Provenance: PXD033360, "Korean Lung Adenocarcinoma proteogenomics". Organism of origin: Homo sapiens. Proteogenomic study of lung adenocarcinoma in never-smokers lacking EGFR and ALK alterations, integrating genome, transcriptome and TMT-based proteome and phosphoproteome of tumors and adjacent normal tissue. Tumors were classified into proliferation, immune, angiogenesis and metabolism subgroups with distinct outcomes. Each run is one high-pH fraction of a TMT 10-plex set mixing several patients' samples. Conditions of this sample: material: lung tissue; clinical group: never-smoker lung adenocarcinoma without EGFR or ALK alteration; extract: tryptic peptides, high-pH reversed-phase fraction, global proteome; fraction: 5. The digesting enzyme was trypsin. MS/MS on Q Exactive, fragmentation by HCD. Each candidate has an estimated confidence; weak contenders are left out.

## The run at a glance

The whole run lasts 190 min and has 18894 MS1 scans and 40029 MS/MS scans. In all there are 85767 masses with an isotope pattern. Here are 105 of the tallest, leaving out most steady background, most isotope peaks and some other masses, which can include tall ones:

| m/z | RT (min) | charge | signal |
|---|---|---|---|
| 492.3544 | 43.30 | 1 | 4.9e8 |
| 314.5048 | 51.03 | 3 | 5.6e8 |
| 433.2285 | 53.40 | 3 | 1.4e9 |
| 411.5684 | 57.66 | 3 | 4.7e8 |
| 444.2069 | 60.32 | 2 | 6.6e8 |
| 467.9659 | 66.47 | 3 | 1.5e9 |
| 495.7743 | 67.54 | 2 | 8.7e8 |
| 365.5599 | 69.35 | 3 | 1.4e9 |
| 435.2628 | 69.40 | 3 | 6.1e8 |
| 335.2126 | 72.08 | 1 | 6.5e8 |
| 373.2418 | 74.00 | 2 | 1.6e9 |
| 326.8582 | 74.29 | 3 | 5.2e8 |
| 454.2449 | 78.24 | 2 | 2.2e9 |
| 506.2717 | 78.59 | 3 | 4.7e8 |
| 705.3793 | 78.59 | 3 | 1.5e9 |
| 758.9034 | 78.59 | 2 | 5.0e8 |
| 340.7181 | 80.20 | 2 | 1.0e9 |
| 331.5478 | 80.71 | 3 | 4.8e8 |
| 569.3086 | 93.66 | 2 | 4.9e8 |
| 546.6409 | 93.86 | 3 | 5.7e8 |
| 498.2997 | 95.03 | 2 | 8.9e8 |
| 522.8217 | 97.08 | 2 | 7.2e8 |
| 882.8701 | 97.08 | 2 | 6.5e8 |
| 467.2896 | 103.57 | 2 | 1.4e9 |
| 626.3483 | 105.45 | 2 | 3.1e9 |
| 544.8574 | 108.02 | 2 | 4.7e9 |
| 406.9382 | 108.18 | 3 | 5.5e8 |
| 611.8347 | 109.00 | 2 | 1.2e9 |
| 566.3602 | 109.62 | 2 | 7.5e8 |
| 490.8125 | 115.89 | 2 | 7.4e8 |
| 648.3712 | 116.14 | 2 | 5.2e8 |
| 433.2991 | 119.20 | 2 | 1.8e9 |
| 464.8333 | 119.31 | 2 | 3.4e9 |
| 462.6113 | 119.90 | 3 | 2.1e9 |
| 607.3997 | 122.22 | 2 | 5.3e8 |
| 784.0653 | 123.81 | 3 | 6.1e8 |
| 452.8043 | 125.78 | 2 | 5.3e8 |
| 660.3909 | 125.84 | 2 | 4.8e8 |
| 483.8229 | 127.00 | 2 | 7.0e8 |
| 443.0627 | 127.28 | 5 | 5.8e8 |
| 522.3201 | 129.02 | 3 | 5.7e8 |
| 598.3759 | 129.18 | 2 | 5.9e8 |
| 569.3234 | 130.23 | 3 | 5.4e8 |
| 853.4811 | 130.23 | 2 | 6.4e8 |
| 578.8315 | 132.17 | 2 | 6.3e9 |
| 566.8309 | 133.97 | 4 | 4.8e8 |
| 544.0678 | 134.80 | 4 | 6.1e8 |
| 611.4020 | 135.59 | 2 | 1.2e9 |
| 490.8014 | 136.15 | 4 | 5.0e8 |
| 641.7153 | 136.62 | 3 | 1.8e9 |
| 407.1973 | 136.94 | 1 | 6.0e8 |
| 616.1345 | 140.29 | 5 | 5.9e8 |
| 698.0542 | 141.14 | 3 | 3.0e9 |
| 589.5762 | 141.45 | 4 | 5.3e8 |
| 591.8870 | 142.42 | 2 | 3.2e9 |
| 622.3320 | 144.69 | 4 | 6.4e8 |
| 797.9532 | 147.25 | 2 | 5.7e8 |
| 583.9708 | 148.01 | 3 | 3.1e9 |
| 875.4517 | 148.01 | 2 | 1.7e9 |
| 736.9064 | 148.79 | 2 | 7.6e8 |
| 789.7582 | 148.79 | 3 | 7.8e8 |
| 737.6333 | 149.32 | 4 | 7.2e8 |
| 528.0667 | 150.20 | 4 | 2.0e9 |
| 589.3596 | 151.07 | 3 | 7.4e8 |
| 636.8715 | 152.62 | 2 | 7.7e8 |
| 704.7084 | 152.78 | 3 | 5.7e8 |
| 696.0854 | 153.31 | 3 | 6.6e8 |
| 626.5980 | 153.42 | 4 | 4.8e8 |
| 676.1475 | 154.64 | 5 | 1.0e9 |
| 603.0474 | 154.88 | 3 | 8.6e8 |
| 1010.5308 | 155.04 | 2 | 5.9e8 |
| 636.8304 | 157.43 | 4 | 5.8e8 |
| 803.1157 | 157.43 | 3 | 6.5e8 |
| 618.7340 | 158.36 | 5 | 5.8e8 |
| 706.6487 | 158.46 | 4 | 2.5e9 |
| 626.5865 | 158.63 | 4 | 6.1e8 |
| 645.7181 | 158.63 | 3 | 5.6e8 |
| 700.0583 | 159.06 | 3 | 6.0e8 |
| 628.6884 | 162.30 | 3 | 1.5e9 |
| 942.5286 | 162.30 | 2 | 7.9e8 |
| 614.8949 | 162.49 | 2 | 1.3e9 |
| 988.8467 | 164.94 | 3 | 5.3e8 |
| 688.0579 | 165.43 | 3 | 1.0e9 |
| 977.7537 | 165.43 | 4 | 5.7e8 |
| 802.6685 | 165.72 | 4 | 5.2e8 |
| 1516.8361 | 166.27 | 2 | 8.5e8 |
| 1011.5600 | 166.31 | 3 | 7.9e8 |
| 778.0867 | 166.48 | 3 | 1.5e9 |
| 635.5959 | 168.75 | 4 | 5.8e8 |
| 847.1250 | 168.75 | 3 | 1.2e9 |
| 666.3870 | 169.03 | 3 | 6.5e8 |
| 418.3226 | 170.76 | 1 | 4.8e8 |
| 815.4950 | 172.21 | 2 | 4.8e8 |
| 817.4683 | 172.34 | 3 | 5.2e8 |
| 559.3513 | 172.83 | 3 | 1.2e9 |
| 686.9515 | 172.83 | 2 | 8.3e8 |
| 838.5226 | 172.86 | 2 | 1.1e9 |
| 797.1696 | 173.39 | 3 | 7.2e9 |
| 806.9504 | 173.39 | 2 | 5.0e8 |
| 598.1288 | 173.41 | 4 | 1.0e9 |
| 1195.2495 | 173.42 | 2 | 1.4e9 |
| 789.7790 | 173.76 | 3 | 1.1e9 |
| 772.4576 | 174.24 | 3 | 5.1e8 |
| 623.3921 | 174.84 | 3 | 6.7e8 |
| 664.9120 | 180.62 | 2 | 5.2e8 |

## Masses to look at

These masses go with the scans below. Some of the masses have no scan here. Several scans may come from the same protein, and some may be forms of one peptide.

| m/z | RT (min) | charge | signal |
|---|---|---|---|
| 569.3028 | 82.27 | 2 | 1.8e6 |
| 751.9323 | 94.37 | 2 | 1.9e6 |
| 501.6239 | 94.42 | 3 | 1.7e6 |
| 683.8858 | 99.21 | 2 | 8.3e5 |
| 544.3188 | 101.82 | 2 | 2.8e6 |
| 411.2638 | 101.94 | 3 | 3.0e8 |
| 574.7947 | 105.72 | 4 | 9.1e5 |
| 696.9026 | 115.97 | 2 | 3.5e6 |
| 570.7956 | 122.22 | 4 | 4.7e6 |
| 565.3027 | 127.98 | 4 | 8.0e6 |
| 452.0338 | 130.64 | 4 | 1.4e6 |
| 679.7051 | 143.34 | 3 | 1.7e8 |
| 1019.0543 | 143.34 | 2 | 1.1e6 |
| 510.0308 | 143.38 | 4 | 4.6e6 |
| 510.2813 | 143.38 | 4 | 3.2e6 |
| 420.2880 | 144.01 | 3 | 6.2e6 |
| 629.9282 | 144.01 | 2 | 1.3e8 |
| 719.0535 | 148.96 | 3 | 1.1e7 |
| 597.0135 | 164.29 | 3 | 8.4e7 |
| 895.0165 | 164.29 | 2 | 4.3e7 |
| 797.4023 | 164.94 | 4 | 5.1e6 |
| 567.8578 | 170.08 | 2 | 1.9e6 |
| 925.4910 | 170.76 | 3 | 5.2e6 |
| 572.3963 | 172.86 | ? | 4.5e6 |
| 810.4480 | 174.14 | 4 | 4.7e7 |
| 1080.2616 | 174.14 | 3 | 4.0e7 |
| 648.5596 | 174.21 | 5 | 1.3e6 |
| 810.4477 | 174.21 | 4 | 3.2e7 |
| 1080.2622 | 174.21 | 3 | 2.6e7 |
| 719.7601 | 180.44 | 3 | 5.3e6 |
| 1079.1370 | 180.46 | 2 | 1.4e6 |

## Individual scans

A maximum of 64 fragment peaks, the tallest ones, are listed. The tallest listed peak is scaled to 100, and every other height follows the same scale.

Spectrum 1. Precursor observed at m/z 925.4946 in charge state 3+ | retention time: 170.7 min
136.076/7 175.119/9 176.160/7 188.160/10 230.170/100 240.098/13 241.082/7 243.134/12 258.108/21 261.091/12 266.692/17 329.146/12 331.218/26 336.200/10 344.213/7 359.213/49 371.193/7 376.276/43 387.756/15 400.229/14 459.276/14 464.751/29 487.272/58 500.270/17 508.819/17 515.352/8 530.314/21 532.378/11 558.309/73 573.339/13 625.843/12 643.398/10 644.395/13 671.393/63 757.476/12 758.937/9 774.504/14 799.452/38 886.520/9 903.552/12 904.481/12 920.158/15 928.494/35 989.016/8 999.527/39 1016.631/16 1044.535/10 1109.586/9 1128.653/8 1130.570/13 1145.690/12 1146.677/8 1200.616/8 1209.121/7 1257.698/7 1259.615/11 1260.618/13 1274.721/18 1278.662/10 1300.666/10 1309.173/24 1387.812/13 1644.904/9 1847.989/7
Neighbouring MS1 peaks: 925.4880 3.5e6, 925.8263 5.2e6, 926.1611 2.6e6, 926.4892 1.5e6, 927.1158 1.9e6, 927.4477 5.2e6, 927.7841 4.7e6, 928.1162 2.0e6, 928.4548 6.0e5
Rank 1: (+229.16)-EQALQEAMEQLEQ(+0.98)LELERK(+229.16)
Confidence: 0.99
Source protein: Switch-associated protein 70 (SWAP70, Q9UH65)
Identified fragments:
230.170,cleaved tag
558.309,b3
671.393,b4
487.272,b2
359.213,b1
376.276,y1
999.527,b7
799.452,b5
928.494,b6
530.314,a3
258.108,int(QE)
1274.721,y8
266.692,y2^2
508.819,y6^2
1016.631,y6
387.756,y4^2
774.504,y4
459.276,a2
1387.812,y9
644.395,y3-NH3
1260.618,b9 iso1
240.098,int(QE-H2O)
1130.570,b8
573.339,y7^2
261.091,int(ME)
903.552,y5
329.146,int(QEA)
757.476,y4-NH3
243.134,int(LE)
532.378,y2
1259.615,b9
643.398,a4
886.520,y5-NH3
1644.904,y11
515.352,y2-NH3
1128.653,y7-NH3
371.193,int(LQE)
1257.698,y8-NH3

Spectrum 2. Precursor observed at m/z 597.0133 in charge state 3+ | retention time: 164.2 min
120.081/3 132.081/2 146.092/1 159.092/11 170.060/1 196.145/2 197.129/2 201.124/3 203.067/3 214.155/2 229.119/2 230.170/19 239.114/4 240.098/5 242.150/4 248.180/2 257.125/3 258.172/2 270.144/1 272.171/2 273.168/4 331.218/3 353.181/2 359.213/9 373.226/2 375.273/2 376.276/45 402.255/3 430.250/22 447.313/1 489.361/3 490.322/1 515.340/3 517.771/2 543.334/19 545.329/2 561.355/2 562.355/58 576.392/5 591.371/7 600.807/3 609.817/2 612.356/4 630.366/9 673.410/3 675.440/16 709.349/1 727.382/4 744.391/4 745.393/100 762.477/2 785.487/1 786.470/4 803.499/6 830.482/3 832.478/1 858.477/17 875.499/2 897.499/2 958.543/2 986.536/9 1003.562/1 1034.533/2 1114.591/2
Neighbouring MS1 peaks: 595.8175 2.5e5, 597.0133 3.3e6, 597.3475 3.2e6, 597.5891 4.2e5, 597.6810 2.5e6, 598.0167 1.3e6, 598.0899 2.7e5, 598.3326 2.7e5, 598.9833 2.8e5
Rank 1: (+229.16)-EAISDLQQLWK(+229.16)
Confidence: 0.99
Source protein: Signal recognition particle subunit SRP72 (SRP72, O76094)
Identified fragments:
745.393,b5
562.355,y2
376.276,y1
430.250,b2
230.170,cleaved tag
543.334,b3
858.477,b6
675.440,y3
159.092,imm W
986.536,b7
359.213,b1
630.366,b4
803.499,y4
786.470,y4-NH3
727.382,b5-H2O
612.356,b4-H2O
242.150,int(LQ)
273.168,y2-NH3^2
201.124,int(IS)
515.340,a3
830.482,a6
402.255,y4^2
203.067,int(SD)
331.218,a1
257.125,int(QQ)
958.543,a7
1114.591,b8
214.155,int(LQ-CO)
545.329,y2-NH3
229.119,int(DL)
785.487,y4-H2O

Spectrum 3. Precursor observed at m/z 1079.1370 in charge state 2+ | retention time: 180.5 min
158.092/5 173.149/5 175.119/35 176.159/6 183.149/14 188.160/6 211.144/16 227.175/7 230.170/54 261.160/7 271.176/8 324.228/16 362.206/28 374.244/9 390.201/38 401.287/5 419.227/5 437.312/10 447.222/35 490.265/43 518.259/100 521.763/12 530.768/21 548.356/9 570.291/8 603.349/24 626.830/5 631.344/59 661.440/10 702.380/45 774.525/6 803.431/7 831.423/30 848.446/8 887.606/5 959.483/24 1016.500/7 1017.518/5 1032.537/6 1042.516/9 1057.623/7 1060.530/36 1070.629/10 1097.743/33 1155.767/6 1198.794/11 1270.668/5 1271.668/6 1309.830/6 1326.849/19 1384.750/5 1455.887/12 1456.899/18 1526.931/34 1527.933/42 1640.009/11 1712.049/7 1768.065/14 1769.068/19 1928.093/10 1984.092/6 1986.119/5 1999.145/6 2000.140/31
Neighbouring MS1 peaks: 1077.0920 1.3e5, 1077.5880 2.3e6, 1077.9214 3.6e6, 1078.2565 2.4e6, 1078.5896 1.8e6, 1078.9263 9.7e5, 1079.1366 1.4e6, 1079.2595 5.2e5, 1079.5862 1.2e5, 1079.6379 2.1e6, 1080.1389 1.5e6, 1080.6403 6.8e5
Rank 1: (+229.16)-C(+57.02)GAIAEQTPILLLFLLR
Confidence: 0.99
Source protein: Leucine-rich PPR motif-containing protein, mitochondrial (LRPPRC, P42704)
Identified fragments:
518.259,b3
631.344,b4
230.170,cleaved tag
702.380,b5
490.265,a3
1527.933,y13 iso1
390.201,b1
1060.530,b8
447.222,b2
175.119,y1
1526.931,y13
1097.743,y9
831.423,b6
362.206,a1
959.483,b7
603.349,a4
1769.068,y16 iso1
1326.849,y11
1456.899,y12 iso1
324.228,int(PIL)
211.144,int(PI)
183.149,int(PI-CO)
1768.065,y16
1455.887,y12
1198.794,y10
1640.009,y14
437.312,int(PILL)
1070.629,prec-NH3^2
661.440,y5
1042.516,b8-H2O
548.356,y4
374.244,int(LLF)
271.176,y2-NH3
227.175,int(IL)
261.160,int(LF)
803.431,a6
774.525,y6
1271.668,b10 iso1
1032.537,a8
1309.830,y11-NH3
158.092,y1-NH3
419.227,a2
401.287,y3
1270.668,b10
887.606,y7

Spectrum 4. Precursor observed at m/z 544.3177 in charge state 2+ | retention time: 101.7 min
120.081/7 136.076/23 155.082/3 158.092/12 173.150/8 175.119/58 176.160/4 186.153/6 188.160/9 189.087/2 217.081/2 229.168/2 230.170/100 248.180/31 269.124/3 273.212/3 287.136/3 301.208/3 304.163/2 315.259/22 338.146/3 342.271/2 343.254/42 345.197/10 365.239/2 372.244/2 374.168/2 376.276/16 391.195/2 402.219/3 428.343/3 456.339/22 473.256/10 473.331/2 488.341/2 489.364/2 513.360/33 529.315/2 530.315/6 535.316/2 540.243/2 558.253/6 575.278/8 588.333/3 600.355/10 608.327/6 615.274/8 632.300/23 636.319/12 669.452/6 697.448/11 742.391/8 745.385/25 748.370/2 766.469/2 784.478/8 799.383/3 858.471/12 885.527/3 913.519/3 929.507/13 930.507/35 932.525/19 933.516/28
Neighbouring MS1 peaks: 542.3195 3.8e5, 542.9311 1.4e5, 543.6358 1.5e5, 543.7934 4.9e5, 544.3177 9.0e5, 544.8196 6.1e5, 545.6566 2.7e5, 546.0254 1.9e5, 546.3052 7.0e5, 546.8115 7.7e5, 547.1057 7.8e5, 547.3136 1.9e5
Rank 1: (+229.16)-LLGPSSER
Confidence: 0.99
Source protein: Intersectin-2 (ITSN2, Q9NZM3)
Identified fragments:
230.170,cleaved tag
175.119,y1
343.254,b1
513.360,b3
745.385,y7
632.300,y6
456.339,b2
315.259,a1
158.092,y1-NH3
697.448,b5
784.478,b6
575.278,y5
615.274,y6-NH3
669.452,a5
558.253,y5-NH3
913.519,b7
155.082,int(GP)
885.527,a7
287.136,y2-NH3
428.343,a2
535.316,prec-H2O^2
391.195,y3
766.469,b6-H2O
374.168,y3-NH3
217.081,int(SE)
304.163,y2
189.087,int(SE-CO)

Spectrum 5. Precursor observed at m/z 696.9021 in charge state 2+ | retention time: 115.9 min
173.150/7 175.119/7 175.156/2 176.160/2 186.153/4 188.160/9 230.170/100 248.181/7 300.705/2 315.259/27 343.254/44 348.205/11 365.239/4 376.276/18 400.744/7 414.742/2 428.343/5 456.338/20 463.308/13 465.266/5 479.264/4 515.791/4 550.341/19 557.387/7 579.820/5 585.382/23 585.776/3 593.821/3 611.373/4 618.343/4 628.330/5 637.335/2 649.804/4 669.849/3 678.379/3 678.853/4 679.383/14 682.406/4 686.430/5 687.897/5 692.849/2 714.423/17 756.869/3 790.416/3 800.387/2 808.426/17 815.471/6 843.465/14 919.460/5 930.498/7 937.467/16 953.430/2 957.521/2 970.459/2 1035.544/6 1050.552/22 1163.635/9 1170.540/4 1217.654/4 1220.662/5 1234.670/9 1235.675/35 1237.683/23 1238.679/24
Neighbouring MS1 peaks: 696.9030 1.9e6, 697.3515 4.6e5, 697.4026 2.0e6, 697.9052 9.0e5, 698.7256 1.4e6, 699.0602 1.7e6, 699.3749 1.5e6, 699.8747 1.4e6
Rank 1: (+229.16)-LLEEESSK(+229.16)
Confidence: 0.99
Source protein: Switch-associated protein 70 (SWAP70, Q9UH65)
Identified fragments:
230.170,cleaved tag
343.254,b1
315.259,a1
585.382,b3
1050.552,y7
456.338,b2
550.341,y3
376.276,y1
714.423,b4
808.426,y5
937.467,y6
679.383,y4
843.465,b5
463.308,y2
557.387,a3
930.498,b6
815.471,a5
687.897,prec-H2O^2
686.430,a4
428.343,a2
919.460,y6-H2O
790.416,y5-H2O

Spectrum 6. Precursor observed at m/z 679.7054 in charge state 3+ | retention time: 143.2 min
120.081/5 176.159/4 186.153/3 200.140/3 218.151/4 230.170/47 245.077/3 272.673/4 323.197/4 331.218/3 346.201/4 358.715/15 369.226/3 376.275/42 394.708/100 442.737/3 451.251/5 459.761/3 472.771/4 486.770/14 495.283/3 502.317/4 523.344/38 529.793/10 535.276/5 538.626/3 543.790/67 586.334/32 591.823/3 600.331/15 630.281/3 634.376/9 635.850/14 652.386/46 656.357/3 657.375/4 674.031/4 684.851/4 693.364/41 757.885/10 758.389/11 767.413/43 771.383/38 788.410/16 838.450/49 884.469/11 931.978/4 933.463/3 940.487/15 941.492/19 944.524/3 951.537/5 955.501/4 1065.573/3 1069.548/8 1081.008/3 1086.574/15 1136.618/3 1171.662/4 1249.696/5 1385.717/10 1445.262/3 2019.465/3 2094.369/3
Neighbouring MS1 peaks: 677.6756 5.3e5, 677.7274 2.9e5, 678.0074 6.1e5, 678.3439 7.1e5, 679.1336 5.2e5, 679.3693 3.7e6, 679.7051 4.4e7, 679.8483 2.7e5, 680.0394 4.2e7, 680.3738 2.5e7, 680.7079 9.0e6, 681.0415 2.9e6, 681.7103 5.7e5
Rank 1: (+229.16)-TGREDIANLADEFK(+229.16)
Confidence: 0.99
Source protein: Aconitate hydratase, mitochondrial (ACO2, Q99798)
Identified fragments:
394.708,b5^2
543.790,b8^2
838.450,y5
230.170,cleaved tag
652.386,y3
767.413,y4
376.275,y1
693.364,b11^2
771.383,b5-NH3
523.344,y2
788.410,b5
600.331,b9^2
1086.574,b8
486.770,b7^2
635.850,b10^2
884.469,b6-NH3
758.389,b12^2 iso1
757.885,b12^2
1385.717,b11
634.376,y3-H2O
1069.548,b8-NH3
535.276,b8-NH3^2
1249.696,y9
451.251,b6^2
951.537,y6
120.081,imm F
955.501,b7-NH3
674.031,prec-NH3^3
684.851,b11-NH3^2
272.673,b3^2
245.077,int(ED)
1065.573,y7
591.823,b9-NH3^2
1136.618,y8
442.737,b6-NH3^2
331.218,b1
656.357,b4-NH3

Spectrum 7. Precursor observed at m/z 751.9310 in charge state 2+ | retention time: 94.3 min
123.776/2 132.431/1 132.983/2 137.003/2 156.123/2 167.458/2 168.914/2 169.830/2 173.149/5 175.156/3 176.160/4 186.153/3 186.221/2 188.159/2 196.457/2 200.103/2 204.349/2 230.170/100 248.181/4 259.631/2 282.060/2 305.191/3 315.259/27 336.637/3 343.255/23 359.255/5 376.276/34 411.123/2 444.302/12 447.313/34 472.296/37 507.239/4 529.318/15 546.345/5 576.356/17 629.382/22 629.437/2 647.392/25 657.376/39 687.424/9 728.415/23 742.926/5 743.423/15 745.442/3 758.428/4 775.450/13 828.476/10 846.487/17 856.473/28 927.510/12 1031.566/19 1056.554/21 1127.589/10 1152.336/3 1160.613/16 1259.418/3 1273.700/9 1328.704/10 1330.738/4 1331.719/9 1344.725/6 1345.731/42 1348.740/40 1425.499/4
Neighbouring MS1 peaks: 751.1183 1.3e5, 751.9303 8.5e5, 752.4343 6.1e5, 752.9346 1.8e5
Rank 1: (+229.16)-LEGQAQAEAK(+229.16)
Confidence: 0.99
Source protein: Pescadillo homolog (PES1, O00541)
Identified fragments:
230.170,cleaved tag
657.376,b4
472.296,b2
376.276,y1
447.313,y2
856.473,b6
315.259,a1
647.392,y4
343.255,b1
728.415,b5
629.382,y4-H2O
1056.554,b8
1031.566,y8
846.487,y6
576.356,y3
1160.613,y9
529.318,b3
743.423,prec-NH3^2
775.450,y5
444.302,a2
927.510,b7
1127.589,b9
828.476,y6-H2O
742.926,prec-H2O^2
758.428,y5-NH3
200.103,int(QA)

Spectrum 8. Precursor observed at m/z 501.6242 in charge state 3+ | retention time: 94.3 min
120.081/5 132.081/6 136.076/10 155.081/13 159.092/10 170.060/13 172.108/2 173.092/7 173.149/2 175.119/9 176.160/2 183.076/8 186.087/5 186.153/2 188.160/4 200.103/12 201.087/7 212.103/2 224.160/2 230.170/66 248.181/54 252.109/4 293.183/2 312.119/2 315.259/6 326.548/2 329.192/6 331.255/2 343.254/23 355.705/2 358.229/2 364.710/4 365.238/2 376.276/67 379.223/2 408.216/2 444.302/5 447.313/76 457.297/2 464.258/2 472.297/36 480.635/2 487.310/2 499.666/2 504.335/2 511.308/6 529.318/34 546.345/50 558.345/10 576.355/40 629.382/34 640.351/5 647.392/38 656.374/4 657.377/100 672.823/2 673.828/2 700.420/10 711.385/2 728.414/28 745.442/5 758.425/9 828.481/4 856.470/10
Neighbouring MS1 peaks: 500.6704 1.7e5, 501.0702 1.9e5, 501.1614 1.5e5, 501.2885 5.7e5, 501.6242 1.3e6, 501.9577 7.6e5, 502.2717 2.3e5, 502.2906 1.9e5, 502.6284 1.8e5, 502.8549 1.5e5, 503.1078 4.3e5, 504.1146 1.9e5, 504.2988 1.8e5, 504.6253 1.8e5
Same neutral mass as scan 7, at another charge and at about the same time. The peaks in common include that scan's b3, b4, b5, b6, y1, y2, y3 and y4.
Rank 1: (+229.16)-LEGQAQAEAK(+229.16)
Confidence: 0.99
Source protein: Pescadillo homolog (PES1, O00541)
Identified fragments:
657.377,b4
447.313,y2
376.276,y1
230.170,cleaved tag
576.355,y3
647.392,y4
472.297,b2
529.318,b3
629.382,y4-H2O
728.414,b5
343.254,b1
200.103,int(QA)
856.470,b6
558.345,y3-H2O
700.420,a5
758.425,y5-NH3
183.076,int(AE-H2O)
173.092,int(AE-CO)
201.087,int(AE)
511.308,b3-H2O
315.259,a1
444.302,a2
186.087,int(GQ)
640.351,b4-NH3
828.481,y6-H2O
224.160,y2^2
711.385,b5-NH3
172.108,int(QA-CO)
379.223,y5-H2O^2

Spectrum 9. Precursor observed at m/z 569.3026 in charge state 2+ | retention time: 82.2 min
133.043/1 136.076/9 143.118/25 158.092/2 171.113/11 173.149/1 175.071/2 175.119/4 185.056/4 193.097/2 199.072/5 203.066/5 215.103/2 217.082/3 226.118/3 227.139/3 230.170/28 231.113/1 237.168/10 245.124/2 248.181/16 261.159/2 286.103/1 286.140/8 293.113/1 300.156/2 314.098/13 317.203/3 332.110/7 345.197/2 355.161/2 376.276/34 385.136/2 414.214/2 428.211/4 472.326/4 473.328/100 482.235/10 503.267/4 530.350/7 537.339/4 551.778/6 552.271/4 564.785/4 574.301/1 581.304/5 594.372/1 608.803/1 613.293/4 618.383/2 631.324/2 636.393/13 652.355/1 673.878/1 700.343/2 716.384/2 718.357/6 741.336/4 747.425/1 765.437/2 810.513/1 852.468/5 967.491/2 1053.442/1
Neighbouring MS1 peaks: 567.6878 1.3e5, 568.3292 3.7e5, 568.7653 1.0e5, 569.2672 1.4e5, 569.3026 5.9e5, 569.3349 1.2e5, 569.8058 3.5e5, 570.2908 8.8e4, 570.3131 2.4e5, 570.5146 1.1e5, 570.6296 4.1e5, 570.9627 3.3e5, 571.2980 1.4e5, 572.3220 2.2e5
Rank 1: AVDSEYPK(+229.16)
Confidence: 0.99
Source protein: Matrix metalloproteinase-14 (MMP14, P50281)
Identified fragments:
473.328,y2
376.276,y1
230.170,cleaved tag
143.118,a2
636.393,y3
314.098,int(DSE-H2O)
171.113,b2
136.076,imm Y
286.140,b3
332.110,int(DSE)
203.066,int(DS)
852.468,y5
199.072,int(SE-H2O)
185.056,int(DS-H2O)
217.082,int(SE)
175.071,int(DS-CO)
618.383,y3-H2O
355.161,b4-H2O
215.103,int(VD)
765.437,y4
967.491,y6
293.113,int(EY)
747.425,y4-H2O

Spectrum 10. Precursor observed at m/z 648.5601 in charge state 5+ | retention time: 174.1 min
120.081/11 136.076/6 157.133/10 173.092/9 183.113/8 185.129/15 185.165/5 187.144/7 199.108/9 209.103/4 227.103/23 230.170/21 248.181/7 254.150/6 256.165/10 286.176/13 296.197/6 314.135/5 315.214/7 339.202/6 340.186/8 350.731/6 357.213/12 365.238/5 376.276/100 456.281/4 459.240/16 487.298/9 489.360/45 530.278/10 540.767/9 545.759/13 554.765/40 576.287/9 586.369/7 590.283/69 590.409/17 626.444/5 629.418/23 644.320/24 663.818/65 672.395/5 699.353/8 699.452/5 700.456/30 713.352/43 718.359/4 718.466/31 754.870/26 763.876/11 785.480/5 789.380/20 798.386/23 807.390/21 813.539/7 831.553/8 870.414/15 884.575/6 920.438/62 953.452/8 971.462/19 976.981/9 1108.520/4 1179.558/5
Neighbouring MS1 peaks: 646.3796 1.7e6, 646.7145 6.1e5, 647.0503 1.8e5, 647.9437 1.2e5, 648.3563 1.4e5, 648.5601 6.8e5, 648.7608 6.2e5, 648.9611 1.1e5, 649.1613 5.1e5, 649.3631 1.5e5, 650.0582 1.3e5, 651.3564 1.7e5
Rank 1: (+229.16)-NDANPETHAFVTSPEIVTALAIAGTLK(+229.16)
Confidence: 0.99
Source protein: Aconitate hydratase, mitochondrial (ACO2, Q99798)
Identified fragments:
376.276,y1
590.283,b9^2
663.818,b10^2
920.438,b15^2
489.360,y2
713.352,b11^2
554.765,b8^2
718.466,y5
700.456,y12^2
754.870,b12-H2O^2
644.320,b4
798.386,b13-H2O^2
629.418,y4-H2O
227.103,int(PE)
807.390,b13^2
230.170,cleaved tag
971.462,b7
590.409,y3
459.240,b2
185.129,int(AL)
870.414,b6
286.176,int(TAL)
545.759,b8-H2O^2
357.213,int(TALA)
763.876,b12^2
120.081,imm F
157.133,int(AL-CO)
530.278,b3
256.165,int(ALA)
976.981,b16^2
173.092,int(TA)
199.108,int(PE-CO)
831.553,y6
340.186,int(PEI)
953.452,b7-H2O
813.539,y6-H2O
315.214,y4-H2O^2
884.575,y7-H2O
350.731,y5-H2O^2
314.135,int(SPE)
1179.558,b9
209.103,int(HA)
1108.520,b8

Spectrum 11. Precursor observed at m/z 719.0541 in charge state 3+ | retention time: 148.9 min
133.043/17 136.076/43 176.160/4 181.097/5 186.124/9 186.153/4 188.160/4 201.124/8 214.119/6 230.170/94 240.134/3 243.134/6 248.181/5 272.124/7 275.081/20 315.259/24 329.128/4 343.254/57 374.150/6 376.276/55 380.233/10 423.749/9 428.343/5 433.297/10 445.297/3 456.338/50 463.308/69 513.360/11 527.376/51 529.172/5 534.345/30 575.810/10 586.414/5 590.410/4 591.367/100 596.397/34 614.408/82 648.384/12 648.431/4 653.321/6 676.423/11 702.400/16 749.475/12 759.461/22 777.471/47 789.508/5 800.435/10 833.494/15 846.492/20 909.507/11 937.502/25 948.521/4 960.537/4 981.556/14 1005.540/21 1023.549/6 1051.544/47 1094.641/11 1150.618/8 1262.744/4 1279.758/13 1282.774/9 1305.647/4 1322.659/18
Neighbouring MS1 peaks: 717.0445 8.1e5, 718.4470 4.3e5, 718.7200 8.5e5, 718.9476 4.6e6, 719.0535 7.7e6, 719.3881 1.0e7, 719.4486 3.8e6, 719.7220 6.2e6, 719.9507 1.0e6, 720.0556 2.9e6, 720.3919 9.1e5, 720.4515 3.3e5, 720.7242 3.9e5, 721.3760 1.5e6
Rank 1: (+229.16)-LIASYC(+57.02)NVGDIEGASK(+229.16)
Confidence: 0.99
Source protein: Leucine-rich PPR motif-containing protein, mitochondrial (LRPPRC, P42704)
Identified fragments:
591.367,y4
230.170,cleaved tag
614.408,b4
463.308,y2
343.254,b1
376.276,y1
527.376,b3
456.338,b2
1051.544,b7
777.471,b5
136.076,imm Y
596.397,b4-H2O
534.345,y3
937.502,b6
315.259,a1
759.461,b5-H2O
1005.540,y8
275.081,int(C(+57.02)N)
1322.659,b10
133.043,imm C(cam)
702.400,y5-H2O
833.494,y6
749.475,a5
909.507,a6
186.124,int(NV-CO)
1150.618,b8
272.124,int(VGD)
1023.549,a7
243.134,int(IE)
214.119,int(NV)
374.150,int(C(+57.02)NV)
428.343,a2
586.414,a4
948.521,y7
1305.647,b10-NH3
445.297,y2-H2O

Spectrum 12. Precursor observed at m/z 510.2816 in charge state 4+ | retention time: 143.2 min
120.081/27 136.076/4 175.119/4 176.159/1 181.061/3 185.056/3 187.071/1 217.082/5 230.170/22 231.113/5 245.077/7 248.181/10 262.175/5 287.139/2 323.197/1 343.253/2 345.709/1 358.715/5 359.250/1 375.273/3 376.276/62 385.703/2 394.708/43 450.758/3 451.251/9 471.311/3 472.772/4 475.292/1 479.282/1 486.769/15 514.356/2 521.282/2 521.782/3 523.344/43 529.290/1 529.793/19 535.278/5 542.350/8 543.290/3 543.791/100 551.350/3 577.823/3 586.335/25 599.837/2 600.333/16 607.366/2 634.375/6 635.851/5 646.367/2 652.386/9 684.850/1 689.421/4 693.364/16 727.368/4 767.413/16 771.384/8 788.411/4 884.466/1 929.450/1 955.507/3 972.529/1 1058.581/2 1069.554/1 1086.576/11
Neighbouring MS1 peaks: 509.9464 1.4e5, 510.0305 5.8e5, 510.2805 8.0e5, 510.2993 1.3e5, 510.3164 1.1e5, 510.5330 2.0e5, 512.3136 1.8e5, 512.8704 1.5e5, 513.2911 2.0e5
Rank 1: (+229.16)-TGREDIANLADEFK(+229.16) as its M+1 isotope
Confidence: 0.99
Source protein: Aconitate hydratase, mitochondrial (ACO2, Q99798)
Identified fragments:
543.791,b8^2
376.276,y1
523.344,y2
394.708,b5^2
120.081,imm F
230.170,cleaved tag
600.333,b9^2
767.413,y4
693.364,b11^2
486.769,b7^2
1086.576,b8
652.386,y3
451.251,b6^2
771.384,b5-NH3
245.077,int(ED)
634.375,y3-H2O
217.082,int(ED-CO)
535.278,b8-NH3^2
635.851,b10^2
262.175,y2^2
788.411,b5
955.507,b7-NH3
385.703,b5-H2O^2
1058.581,a8
684.850,b11-NH3^2
884.466,b6-NH3
187.071,int(AD)
972.529,b7
359.250,y1-NH3
1069.554,b8-NH3

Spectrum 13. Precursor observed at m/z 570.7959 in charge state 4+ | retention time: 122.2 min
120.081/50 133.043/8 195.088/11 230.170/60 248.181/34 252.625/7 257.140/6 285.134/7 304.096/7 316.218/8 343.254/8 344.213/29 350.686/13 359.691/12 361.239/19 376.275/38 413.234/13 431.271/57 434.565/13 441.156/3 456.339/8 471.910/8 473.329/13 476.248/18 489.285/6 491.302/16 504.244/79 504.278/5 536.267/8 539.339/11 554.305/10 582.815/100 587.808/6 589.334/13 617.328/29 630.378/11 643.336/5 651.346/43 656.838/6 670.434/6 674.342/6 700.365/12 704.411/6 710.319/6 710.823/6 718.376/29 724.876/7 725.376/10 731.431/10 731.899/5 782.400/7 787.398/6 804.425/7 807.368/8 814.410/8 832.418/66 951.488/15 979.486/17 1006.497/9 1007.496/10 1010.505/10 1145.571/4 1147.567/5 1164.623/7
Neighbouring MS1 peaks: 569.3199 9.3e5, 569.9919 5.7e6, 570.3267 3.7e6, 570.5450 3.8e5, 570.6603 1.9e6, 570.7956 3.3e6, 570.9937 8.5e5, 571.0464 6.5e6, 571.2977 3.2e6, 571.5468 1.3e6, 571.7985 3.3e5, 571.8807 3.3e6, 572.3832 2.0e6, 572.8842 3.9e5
Rank 1: (+229.16)-NC(+57.02)LTNFHGMDLTRDK(+229.16)
Confidence: 0.99
Source protein: Small ribosomal subunit protein eS1 (RPS3A, P61247)
Identified fragments:
582.815,y8^2
504.244,b2
832.418,b5
230.170,cleaved tag
431.271,y5^2
120.081,imm F
651.346,y9^2
376.275,y1
718.376,b4
617.328,b3
344.213,b1
476.248,a2
979.486,b6
491.302,y2
951.488,a6
589.334,a3
434.565,y9^3
700.365,b4-H2O
630.378,y3-NH3
195.088,int(HG)
554.305,y7^2
731.431,y4-NH3
725.376,y10^2 iso1
133.043,imm C(cam)
316.218,a1
814.410,b5-H2O
804.425,a5
304.096,int(GMD)
724.876,y10^2
285.134,int(FH)
1164.623,y8
257.140,int(FH-CO)
710.823,b10^2 iso1
710.319,b10^2
441.156,int(HGMD)

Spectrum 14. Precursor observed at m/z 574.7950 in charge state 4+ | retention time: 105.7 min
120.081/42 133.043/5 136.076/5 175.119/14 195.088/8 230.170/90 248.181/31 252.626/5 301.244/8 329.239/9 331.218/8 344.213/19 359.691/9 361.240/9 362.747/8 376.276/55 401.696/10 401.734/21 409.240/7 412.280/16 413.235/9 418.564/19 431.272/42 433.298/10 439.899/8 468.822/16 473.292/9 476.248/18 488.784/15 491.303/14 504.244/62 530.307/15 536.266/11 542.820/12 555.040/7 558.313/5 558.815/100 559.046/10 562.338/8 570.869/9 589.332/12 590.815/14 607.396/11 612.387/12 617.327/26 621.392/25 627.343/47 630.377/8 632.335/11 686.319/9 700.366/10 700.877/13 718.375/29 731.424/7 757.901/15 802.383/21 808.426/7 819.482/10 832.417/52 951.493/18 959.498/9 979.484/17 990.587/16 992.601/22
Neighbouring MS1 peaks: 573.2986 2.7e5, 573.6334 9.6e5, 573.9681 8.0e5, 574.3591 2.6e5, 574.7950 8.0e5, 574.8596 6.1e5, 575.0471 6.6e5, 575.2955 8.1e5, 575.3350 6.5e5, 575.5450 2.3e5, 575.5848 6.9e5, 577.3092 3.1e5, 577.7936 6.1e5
Compared with scan 13, this peptide measures about 16.00 Da heavier. The peaks in common include scan 13's b2, b3, b4, b5, b6, y1, y2 and y5^2. Shifted by that mass, divided by the ion's charge: scan 13's y8^2 to 590.815, y9^3 to 439.899.
Rank 1: (+229.16)-NC(+57.02)LTNFHGM(+15.99)DLTRDK(+229.16)
Confidence: 0.99
Source protein: Small ribosomal subunit protein eS1 (RPS3A, P61247)
Identified fragments:
558.815,y8-CH4SO^2
230.170,cleaved tag
504.244,b2
376.276,y1
832.417,b5
120.081,imm F
431.272,y5^2
718.375,b4
617.327,b3
344.213,b1
476.248,a2
951.493,a6
979.484,b6
488.784,y6^2
491.303,y2
590.815,y8^2
589.332,a3
700.366,b4-H2O
473.292,y2-H2O
439.899,y9^3
630.377,y3-NH3
731.424,y4-NH3
133.043,imm C(cam)

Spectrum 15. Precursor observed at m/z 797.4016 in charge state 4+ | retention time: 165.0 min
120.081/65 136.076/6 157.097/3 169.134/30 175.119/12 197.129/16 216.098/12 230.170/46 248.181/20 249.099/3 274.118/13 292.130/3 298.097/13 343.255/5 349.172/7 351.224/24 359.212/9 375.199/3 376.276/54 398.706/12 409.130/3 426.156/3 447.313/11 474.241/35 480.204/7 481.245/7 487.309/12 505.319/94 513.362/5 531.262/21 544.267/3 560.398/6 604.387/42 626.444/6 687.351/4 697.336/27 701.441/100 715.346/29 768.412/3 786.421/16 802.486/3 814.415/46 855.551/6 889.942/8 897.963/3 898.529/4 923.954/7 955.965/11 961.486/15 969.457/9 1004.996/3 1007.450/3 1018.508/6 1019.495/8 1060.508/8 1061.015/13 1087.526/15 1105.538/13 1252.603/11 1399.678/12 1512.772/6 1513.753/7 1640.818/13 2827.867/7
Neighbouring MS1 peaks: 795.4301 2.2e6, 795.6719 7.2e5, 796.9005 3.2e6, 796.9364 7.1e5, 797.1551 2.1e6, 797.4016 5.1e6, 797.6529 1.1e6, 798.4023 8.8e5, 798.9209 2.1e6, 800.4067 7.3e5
Rank 1: (+229.16)-EDGPSVFGSFFLQHC(+57.02)VTMNTPVEK(+229.16) as its M+2 isotope
Confidence: 0.95
Source protein: Leucine-rich PPR motif-containing protein, mitochondrial (LRPPRC, P42704)
Identified fragments:
701.441,y4
505.319,y2
120.081,imm F
376.276,y1
814.415,b6
230.170,cleaved tag
604.387,y3
474.241,b2
169.134,int(PV-CO)
715.346,b5
697.336,b5-H2O
351.224,y4^2
531.262,b3
786.421,a6
197.129,int(PV)
1087.526,b9-H2O
961.486,b7
274.118,int(FGS-H2O)
298.097,int(HC(+57.02))
1105.538,b9
1640.818,b13
1061.015,b17-H2O^2 iso1
487.309,y2-H2O
216.098,int(NT)
1399.678,b11
1252.603,b10
969.457,b15^2
359.212,b1
1060.508,b17-H2O^2
1018.508,b8
1512.772,b12
898.529,y6-H2O
687.351,a5
426.156,int(QHC(+57.02))
292.130,int(FGS)
802.486,y5

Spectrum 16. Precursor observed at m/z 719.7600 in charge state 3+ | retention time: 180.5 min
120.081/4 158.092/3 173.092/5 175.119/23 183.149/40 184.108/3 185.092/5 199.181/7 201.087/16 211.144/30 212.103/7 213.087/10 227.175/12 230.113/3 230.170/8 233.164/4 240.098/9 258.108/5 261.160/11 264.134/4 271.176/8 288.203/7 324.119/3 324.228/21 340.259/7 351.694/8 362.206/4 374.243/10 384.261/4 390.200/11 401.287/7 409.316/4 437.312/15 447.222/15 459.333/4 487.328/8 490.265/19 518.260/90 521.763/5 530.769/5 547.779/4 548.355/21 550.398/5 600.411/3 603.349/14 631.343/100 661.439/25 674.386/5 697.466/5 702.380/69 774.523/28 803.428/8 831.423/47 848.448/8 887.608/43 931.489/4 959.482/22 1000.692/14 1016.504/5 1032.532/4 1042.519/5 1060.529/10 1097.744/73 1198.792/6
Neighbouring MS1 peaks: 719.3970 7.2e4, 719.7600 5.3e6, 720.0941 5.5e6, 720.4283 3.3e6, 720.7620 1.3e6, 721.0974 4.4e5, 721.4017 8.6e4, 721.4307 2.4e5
The same neutral mass as scan 3, at another charge and at about the same time. Shared peaks include that scan's y1, y3, y4, y5, y6, y7, y9 and y10.
Rank 1: (+229.16)-C(+57.02)GAIAEQTPILLLFLLR
Confidence: 0.99
Source protein: Leucine-rich PPR motif-containing protein, mitochondrial (LRPPRC, P42704)
Identified fragments:
631.343,b4
518.260,b3
1097.744,y9
702.380,b5
831.423,b6
887.608,y7
183.149,int(PI-CO)
211.144,int(PI)
774.523,y6
661.439,y5
175.119,y1
959.482,b7
324.228,int(PIL)
548.355,y4
490.265,a3
201.087,int(AE)
447.222,b2
437.312,int(PILL)
1000.692,y8
603.349,a4
227.175,int(IL)
261.160,int(LF)
390.200,b1
374.243,int(LLF)
1060.529,b8
240.098,int(EQ-H2O)
271.176,y2-NH3
230.170,cleaved tag
487.328,int(LLLF)
803.428,a6
340.259,int(ILL)
401.287,y3
212.103,int(QT-H2O)
288.203,y2
199.181,int(IL-CO)
1198.792,y10
674.386,a5
697.466,int(PILLLF)
1042.519,b8-H2O
173.092,int(AE-CO)
550.398,int(PILLL)
258.108,int(EQ)
384.261,y3-NH3
1032.532,a8
120.081,imm F
931.489,a7
233.164,int(LF-CO)
362.206,a1
158.092,y1-NH3
230.113,int(QT)

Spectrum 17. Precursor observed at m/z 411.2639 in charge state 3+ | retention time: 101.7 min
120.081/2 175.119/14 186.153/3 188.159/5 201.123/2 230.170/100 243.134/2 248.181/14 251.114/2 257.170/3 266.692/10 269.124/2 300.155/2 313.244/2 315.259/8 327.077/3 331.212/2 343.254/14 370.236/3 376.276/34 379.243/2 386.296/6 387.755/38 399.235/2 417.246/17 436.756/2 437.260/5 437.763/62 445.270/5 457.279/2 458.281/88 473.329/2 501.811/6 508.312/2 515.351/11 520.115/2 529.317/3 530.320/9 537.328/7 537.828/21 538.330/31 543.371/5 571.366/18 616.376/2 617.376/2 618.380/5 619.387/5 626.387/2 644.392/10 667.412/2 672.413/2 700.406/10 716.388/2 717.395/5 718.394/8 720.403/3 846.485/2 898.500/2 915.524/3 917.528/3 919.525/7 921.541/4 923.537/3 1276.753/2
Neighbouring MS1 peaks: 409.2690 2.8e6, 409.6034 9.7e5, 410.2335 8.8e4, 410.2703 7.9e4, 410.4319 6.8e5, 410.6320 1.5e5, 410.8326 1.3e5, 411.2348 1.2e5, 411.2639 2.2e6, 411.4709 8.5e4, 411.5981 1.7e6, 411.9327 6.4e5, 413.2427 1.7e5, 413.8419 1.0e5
Rank 1: unassigned

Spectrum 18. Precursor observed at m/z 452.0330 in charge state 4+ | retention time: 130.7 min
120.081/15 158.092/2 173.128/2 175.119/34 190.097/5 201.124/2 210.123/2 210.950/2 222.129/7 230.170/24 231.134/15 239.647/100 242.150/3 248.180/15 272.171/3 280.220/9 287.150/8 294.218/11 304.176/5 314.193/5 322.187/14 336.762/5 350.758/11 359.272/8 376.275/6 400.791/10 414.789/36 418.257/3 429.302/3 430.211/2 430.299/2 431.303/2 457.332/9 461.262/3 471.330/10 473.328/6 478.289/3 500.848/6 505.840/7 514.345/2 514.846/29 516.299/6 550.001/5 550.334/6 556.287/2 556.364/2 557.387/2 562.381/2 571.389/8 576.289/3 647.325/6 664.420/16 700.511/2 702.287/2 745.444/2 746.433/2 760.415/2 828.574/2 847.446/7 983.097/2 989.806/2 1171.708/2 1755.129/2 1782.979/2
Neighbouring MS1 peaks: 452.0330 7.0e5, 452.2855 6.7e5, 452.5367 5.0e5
Rank 1: (+229.16)-K(+229.16)LQLSLADFRR
Confidence: 0.99
Source protein: Pescadillo homolog (PES1, O00541)
Identified fragments:
239.647,y3^2
414.789,b3^2
175.119,y1
514.846,b5^2
230.170,cleaved tag
664.420,b8^2
231.134,y3-NH3^2
120.081,imm F
294.218,b1^2
350.758,b2^2
471.330,b4^2
571.389,b6^2
847.446,y7-NH3
505.840,b5-H2O^2
647.325,y5-NH3
314.193,y2-NH3
304.176,int(FR)
461.262,y3-NH3
478.289,y3
576.289,y4-NH3
242.150,int(LQ)
173.128,int(LS-CO)
760.415,y6-NH3
158.092,y1-NH3
201.124,int(LS)
700.511,b2
562.381,b6-H2O^2
828.574,b3

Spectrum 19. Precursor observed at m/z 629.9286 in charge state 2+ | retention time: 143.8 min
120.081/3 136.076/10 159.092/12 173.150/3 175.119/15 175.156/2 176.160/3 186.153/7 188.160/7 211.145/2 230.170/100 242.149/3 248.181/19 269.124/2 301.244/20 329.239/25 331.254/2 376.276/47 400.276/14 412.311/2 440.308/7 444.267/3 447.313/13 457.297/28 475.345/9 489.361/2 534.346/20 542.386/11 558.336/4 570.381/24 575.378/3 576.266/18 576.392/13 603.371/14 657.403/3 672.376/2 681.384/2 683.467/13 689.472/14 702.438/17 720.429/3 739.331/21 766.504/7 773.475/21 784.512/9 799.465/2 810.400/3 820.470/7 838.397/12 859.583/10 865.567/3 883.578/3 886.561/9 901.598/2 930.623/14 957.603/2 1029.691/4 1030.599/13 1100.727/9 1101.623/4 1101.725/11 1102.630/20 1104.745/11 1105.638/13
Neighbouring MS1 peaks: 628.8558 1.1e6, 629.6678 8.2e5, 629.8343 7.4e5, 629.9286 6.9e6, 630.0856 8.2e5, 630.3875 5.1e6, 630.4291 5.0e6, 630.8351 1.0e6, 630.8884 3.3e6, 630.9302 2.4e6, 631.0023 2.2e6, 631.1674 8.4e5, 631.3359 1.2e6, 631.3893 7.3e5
Rank 1: (+229.16)-VAGILTVK(+229.16)
Confidence: 0.99
Source protein: Aconitate hydratase, mitochondrial (ACO2, Q99798)
Identified fragments:
230.170,cleaved tag
376.276,y1
457.297,b3
329.239,b1
570.381,b4
301.244,a1
689.472,y4
930.623,y7
400.276,b2
683.467,b5
576.392,y3
542.386,a4
859.583,y6
784.512,b6
475.345,y2
766.504,b6-H2O
883.578,b7
865.567,b7-H2O
242.149,int(AGI)

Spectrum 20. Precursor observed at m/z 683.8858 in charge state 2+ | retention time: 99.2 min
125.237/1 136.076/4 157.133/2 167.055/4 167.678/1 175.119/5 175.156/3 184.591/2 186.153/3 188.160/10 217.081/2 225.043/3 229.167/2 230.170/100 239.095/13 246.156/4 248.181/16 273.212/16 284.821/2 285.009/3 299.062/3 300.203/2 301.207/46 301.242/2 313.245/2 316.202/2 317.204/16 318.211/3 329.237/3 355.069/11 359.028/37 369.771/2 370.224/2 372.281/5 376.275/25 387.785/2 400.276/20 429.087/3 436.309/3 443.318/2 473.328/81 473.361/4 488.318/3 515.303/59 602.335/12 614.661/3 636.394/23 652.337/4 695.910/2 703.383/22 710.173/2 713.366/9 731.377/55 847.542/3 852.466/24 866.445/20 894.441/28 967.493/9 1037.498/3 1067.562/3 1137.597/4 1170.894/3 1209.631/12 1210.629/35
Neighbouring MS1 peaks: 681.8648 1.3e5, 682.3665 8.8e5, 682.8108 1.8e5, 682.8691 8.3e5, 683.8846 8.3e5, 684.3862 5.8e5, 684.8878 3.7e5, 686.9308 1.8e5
Compared with scan 9, the neutral mass is about 229.17 Da heavier. Recurring here: that scan's y1, y2, y3, y5 and y6. Moved by the same mass: that scan's b2 to 400.276, b3 to 515.303.
Rank 1: (+229.16)-AVDSEYPK(+229.16)
Confidence: 0.99
Source protein: Matrix metalloproteinase-14 (MMP14, P50281)
Identified fragments:
230.170,cleaved tag
473.328,y2
515.303,b3
731.377,b5
301.207,b1
894.441,b6
376.275,y1
852.466,y5
636.394,y3
703.383,a5
866.445,a6
400.276,b2
273.212,a1
602.335,b4
967.493,y6
713.366,b5-H2O
372.281,a2
136.076,imm Y
217.081,int(SE)

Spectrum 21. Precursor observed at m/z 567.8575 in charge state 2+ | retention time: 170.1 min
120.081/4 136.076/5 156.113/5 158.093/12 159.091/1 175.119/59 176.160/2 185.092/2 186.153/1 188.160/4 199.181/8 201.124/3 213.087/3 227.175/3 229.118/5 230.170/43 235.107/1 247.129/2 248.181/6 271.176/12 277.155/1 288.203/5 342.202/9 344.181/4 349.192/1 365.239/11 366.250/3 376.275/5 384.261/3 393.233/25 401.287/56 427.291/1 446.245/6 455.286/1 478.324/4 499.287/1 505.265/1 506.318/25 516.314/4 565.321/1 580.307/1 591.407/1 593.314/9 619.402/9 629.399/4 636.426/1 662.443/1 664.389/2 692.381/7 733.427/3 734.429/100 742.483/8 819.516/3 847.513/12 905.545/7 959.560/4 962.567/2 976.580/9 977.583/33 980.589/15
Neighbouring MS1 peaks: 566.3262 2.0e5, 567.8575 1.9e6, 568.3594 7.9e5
Rank 1: (+229.16)-YILDLLR
Confidence: 0.85
Other candidates: (+229.16)-YLLDLLR, 0.10
Source protein: Clustered mitochondria protein homolog (CLUH, O75153) (or a close relative)
Identified fragments (first sequence):
734.429,b4
175.119,y1
401.287,y3
230.170,cleaved tag
506.318,b2
393.233,b1
847.513,b5
158.093,y1-NH3
271.176,y2-NH3
365.239,a1
342.202,int(ILD)
619.402,b3
742.483,y6
199.181,int(IL-CO)
136.076,imm Y
288.203,y2
229.118,int(LD)
478.324,a2
516.314,y4
629.399,y5
819.516,a5
227.175,int(IL)
201.124,int(LD-CO)
384.261,y3-NH3
591.407,a3
499.287,y4-NH3
455.286,int(ILDL)

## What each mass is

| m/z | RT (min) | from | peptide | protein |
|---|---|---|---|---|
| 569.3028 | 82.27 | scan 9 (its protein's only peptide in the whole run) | AVDSEYPK(+229.16) | MMP14 (rests on one peptide) |
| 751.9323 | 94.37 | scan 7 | (+229.16)-LEGQAQAEAK(+229.16) | PES1 |
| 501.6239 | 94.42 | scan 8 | (+229.16)-LEGQAQAEAK(+229.16) | PES1 |
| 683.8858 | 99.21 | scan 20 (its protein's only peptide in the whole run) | (+229.16)-AVDSEYPK(+229.16) | MMP14 (rests on one peptide) |
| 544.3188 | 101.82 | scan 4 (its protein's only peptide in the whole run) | (+229.16)-LLGPSSER | ITSN2 (rests on one peptide) |
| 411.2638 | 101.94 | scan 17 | no label | - |
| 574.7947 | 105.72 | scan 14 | (+229.16)-NC(+57.02)LTNFHGM(+15.99)DLTRDK(+229.16) | RPS3A |
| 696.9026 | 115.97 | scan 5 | (+229.16)-LLEEESSK(+229.16) | SWAP70 |
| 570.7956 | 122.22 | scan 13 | (+229.16)-NC(+57.02)LTNFHGMDLTRDK(+229.16) | RPS3A |
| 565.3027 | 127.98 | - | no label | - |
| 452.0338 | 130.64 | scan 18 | (+229.16)-K(+229.16)LQLSLADFRR | PES1 |
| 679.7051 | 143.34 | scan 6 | (+229.16)-TGREDIANLADEFK(+229.16) | ACO2 |
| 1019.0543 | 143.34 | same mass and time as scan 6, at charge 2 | (+229.16)-TGREDIANLADEFK(+229.16) | ACO2 |
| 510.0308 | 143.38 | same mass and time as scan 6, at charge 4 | (+229.16)-TGREDIANLADEFK(+229.16) | ACO2 |
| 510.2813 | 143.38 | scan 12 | (+229.16)-TGREDIANLADEFK(+229.16) as its M+1 isotope | ACO2 |
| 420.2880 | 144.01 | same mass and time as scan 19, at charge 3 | (+229.16)-VAGILTVK(+229.16) | ACO2 |
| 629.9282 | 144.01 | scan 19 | (+229.16)-VAGILTVK(+229.16) | ACO2 |
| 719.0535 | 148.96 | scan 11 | (+229.16)-LIASYC(+57.02)NVGDIEGASK(+229.16) | LRPPRC |
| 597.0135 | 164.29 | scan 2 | (+229.16)-EAISDLQQLWK(+229.16) | SRP72 |
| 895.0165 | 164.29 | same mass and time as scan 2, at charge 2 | (+229.16)-EAISDLQQLWK(+229.16) | SRP72 |
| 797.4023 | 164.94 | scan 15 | (+229.16)-EDGPSVFGSFFLQHC(+57.02)VTMNTPVEK(+229.16) as its M+2 isotope | LRPPRC |
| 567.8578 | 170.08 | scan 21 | (+229.16)-YILDLLR | CLUH (or a close relative) |
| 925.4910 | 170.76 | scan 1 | (+229.16)-EQALQEAMEQLEQ(+0.98)LELERK(+229.16) | SWAP70 |
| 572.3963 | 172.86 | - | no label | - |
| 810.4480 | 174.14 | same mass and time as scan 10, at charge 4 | (+229.16)-NDANPETHAFVTSPEIVTALAIAGTLK(+229.16) | ACO2 |
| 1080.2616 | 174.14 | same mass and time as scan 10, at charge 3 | (+229.16)-NDANPETHAFVTSPEIVTALAIAGTLK(+229.16) | ACO2 |
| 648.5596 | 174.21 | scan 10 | (+229.16)-NDANPETHAFVTSPEIVTALAIAGTLK(+229.16) | ACO2 |
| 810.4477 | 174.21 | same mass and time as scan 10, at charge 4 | (+229.16)-NDANPETHAFVTSPEIVTALAIAGTLK(+229.16) | ACO2 |
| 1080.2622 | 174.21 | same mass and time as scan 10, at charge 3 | (+229.16)-NDANPETHAFVTSPEIVTALAIAGTLK(+229.16) | ACO2 |
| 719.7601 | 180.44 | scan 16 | (+229.16)-C(+57.02)GAIAEQTPILLLFLLR | LRPPRC |
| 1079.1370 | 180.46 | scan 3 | (+229.16)-C(+57.02)GAIAEQTPILLLFLLR | LRPPRC |

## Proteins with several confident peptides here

- Scans 1 and 5: 2 peptides of Switch-associated protein 70 (SWAP70, Q9UH65). These scans cover residues 453-460 and 493-511 of its 585 residues.
- Scans 3, 11, 15 and 16: 3 peptides of Leucine-rich PPR motif-containing protein, mitochondrial (LRPPRC, P42704). These scans cover residues 203-218, 366-389 and 1277-1293 of its 1394 residues.
- Scans 6, 10, 12 and 19: 3 peptides of Aconitate hydratase, mitochondrial (ACO2, Q99798). These scans cover residues 251-258, 310-323 and 480-506 of its 780 residues.
- Scans 7, 8 and 18: 2 peptides of Pescadillo homolog (PES1, O00541). These scans cover residues 26-36 and 250-259 of its 588 residues.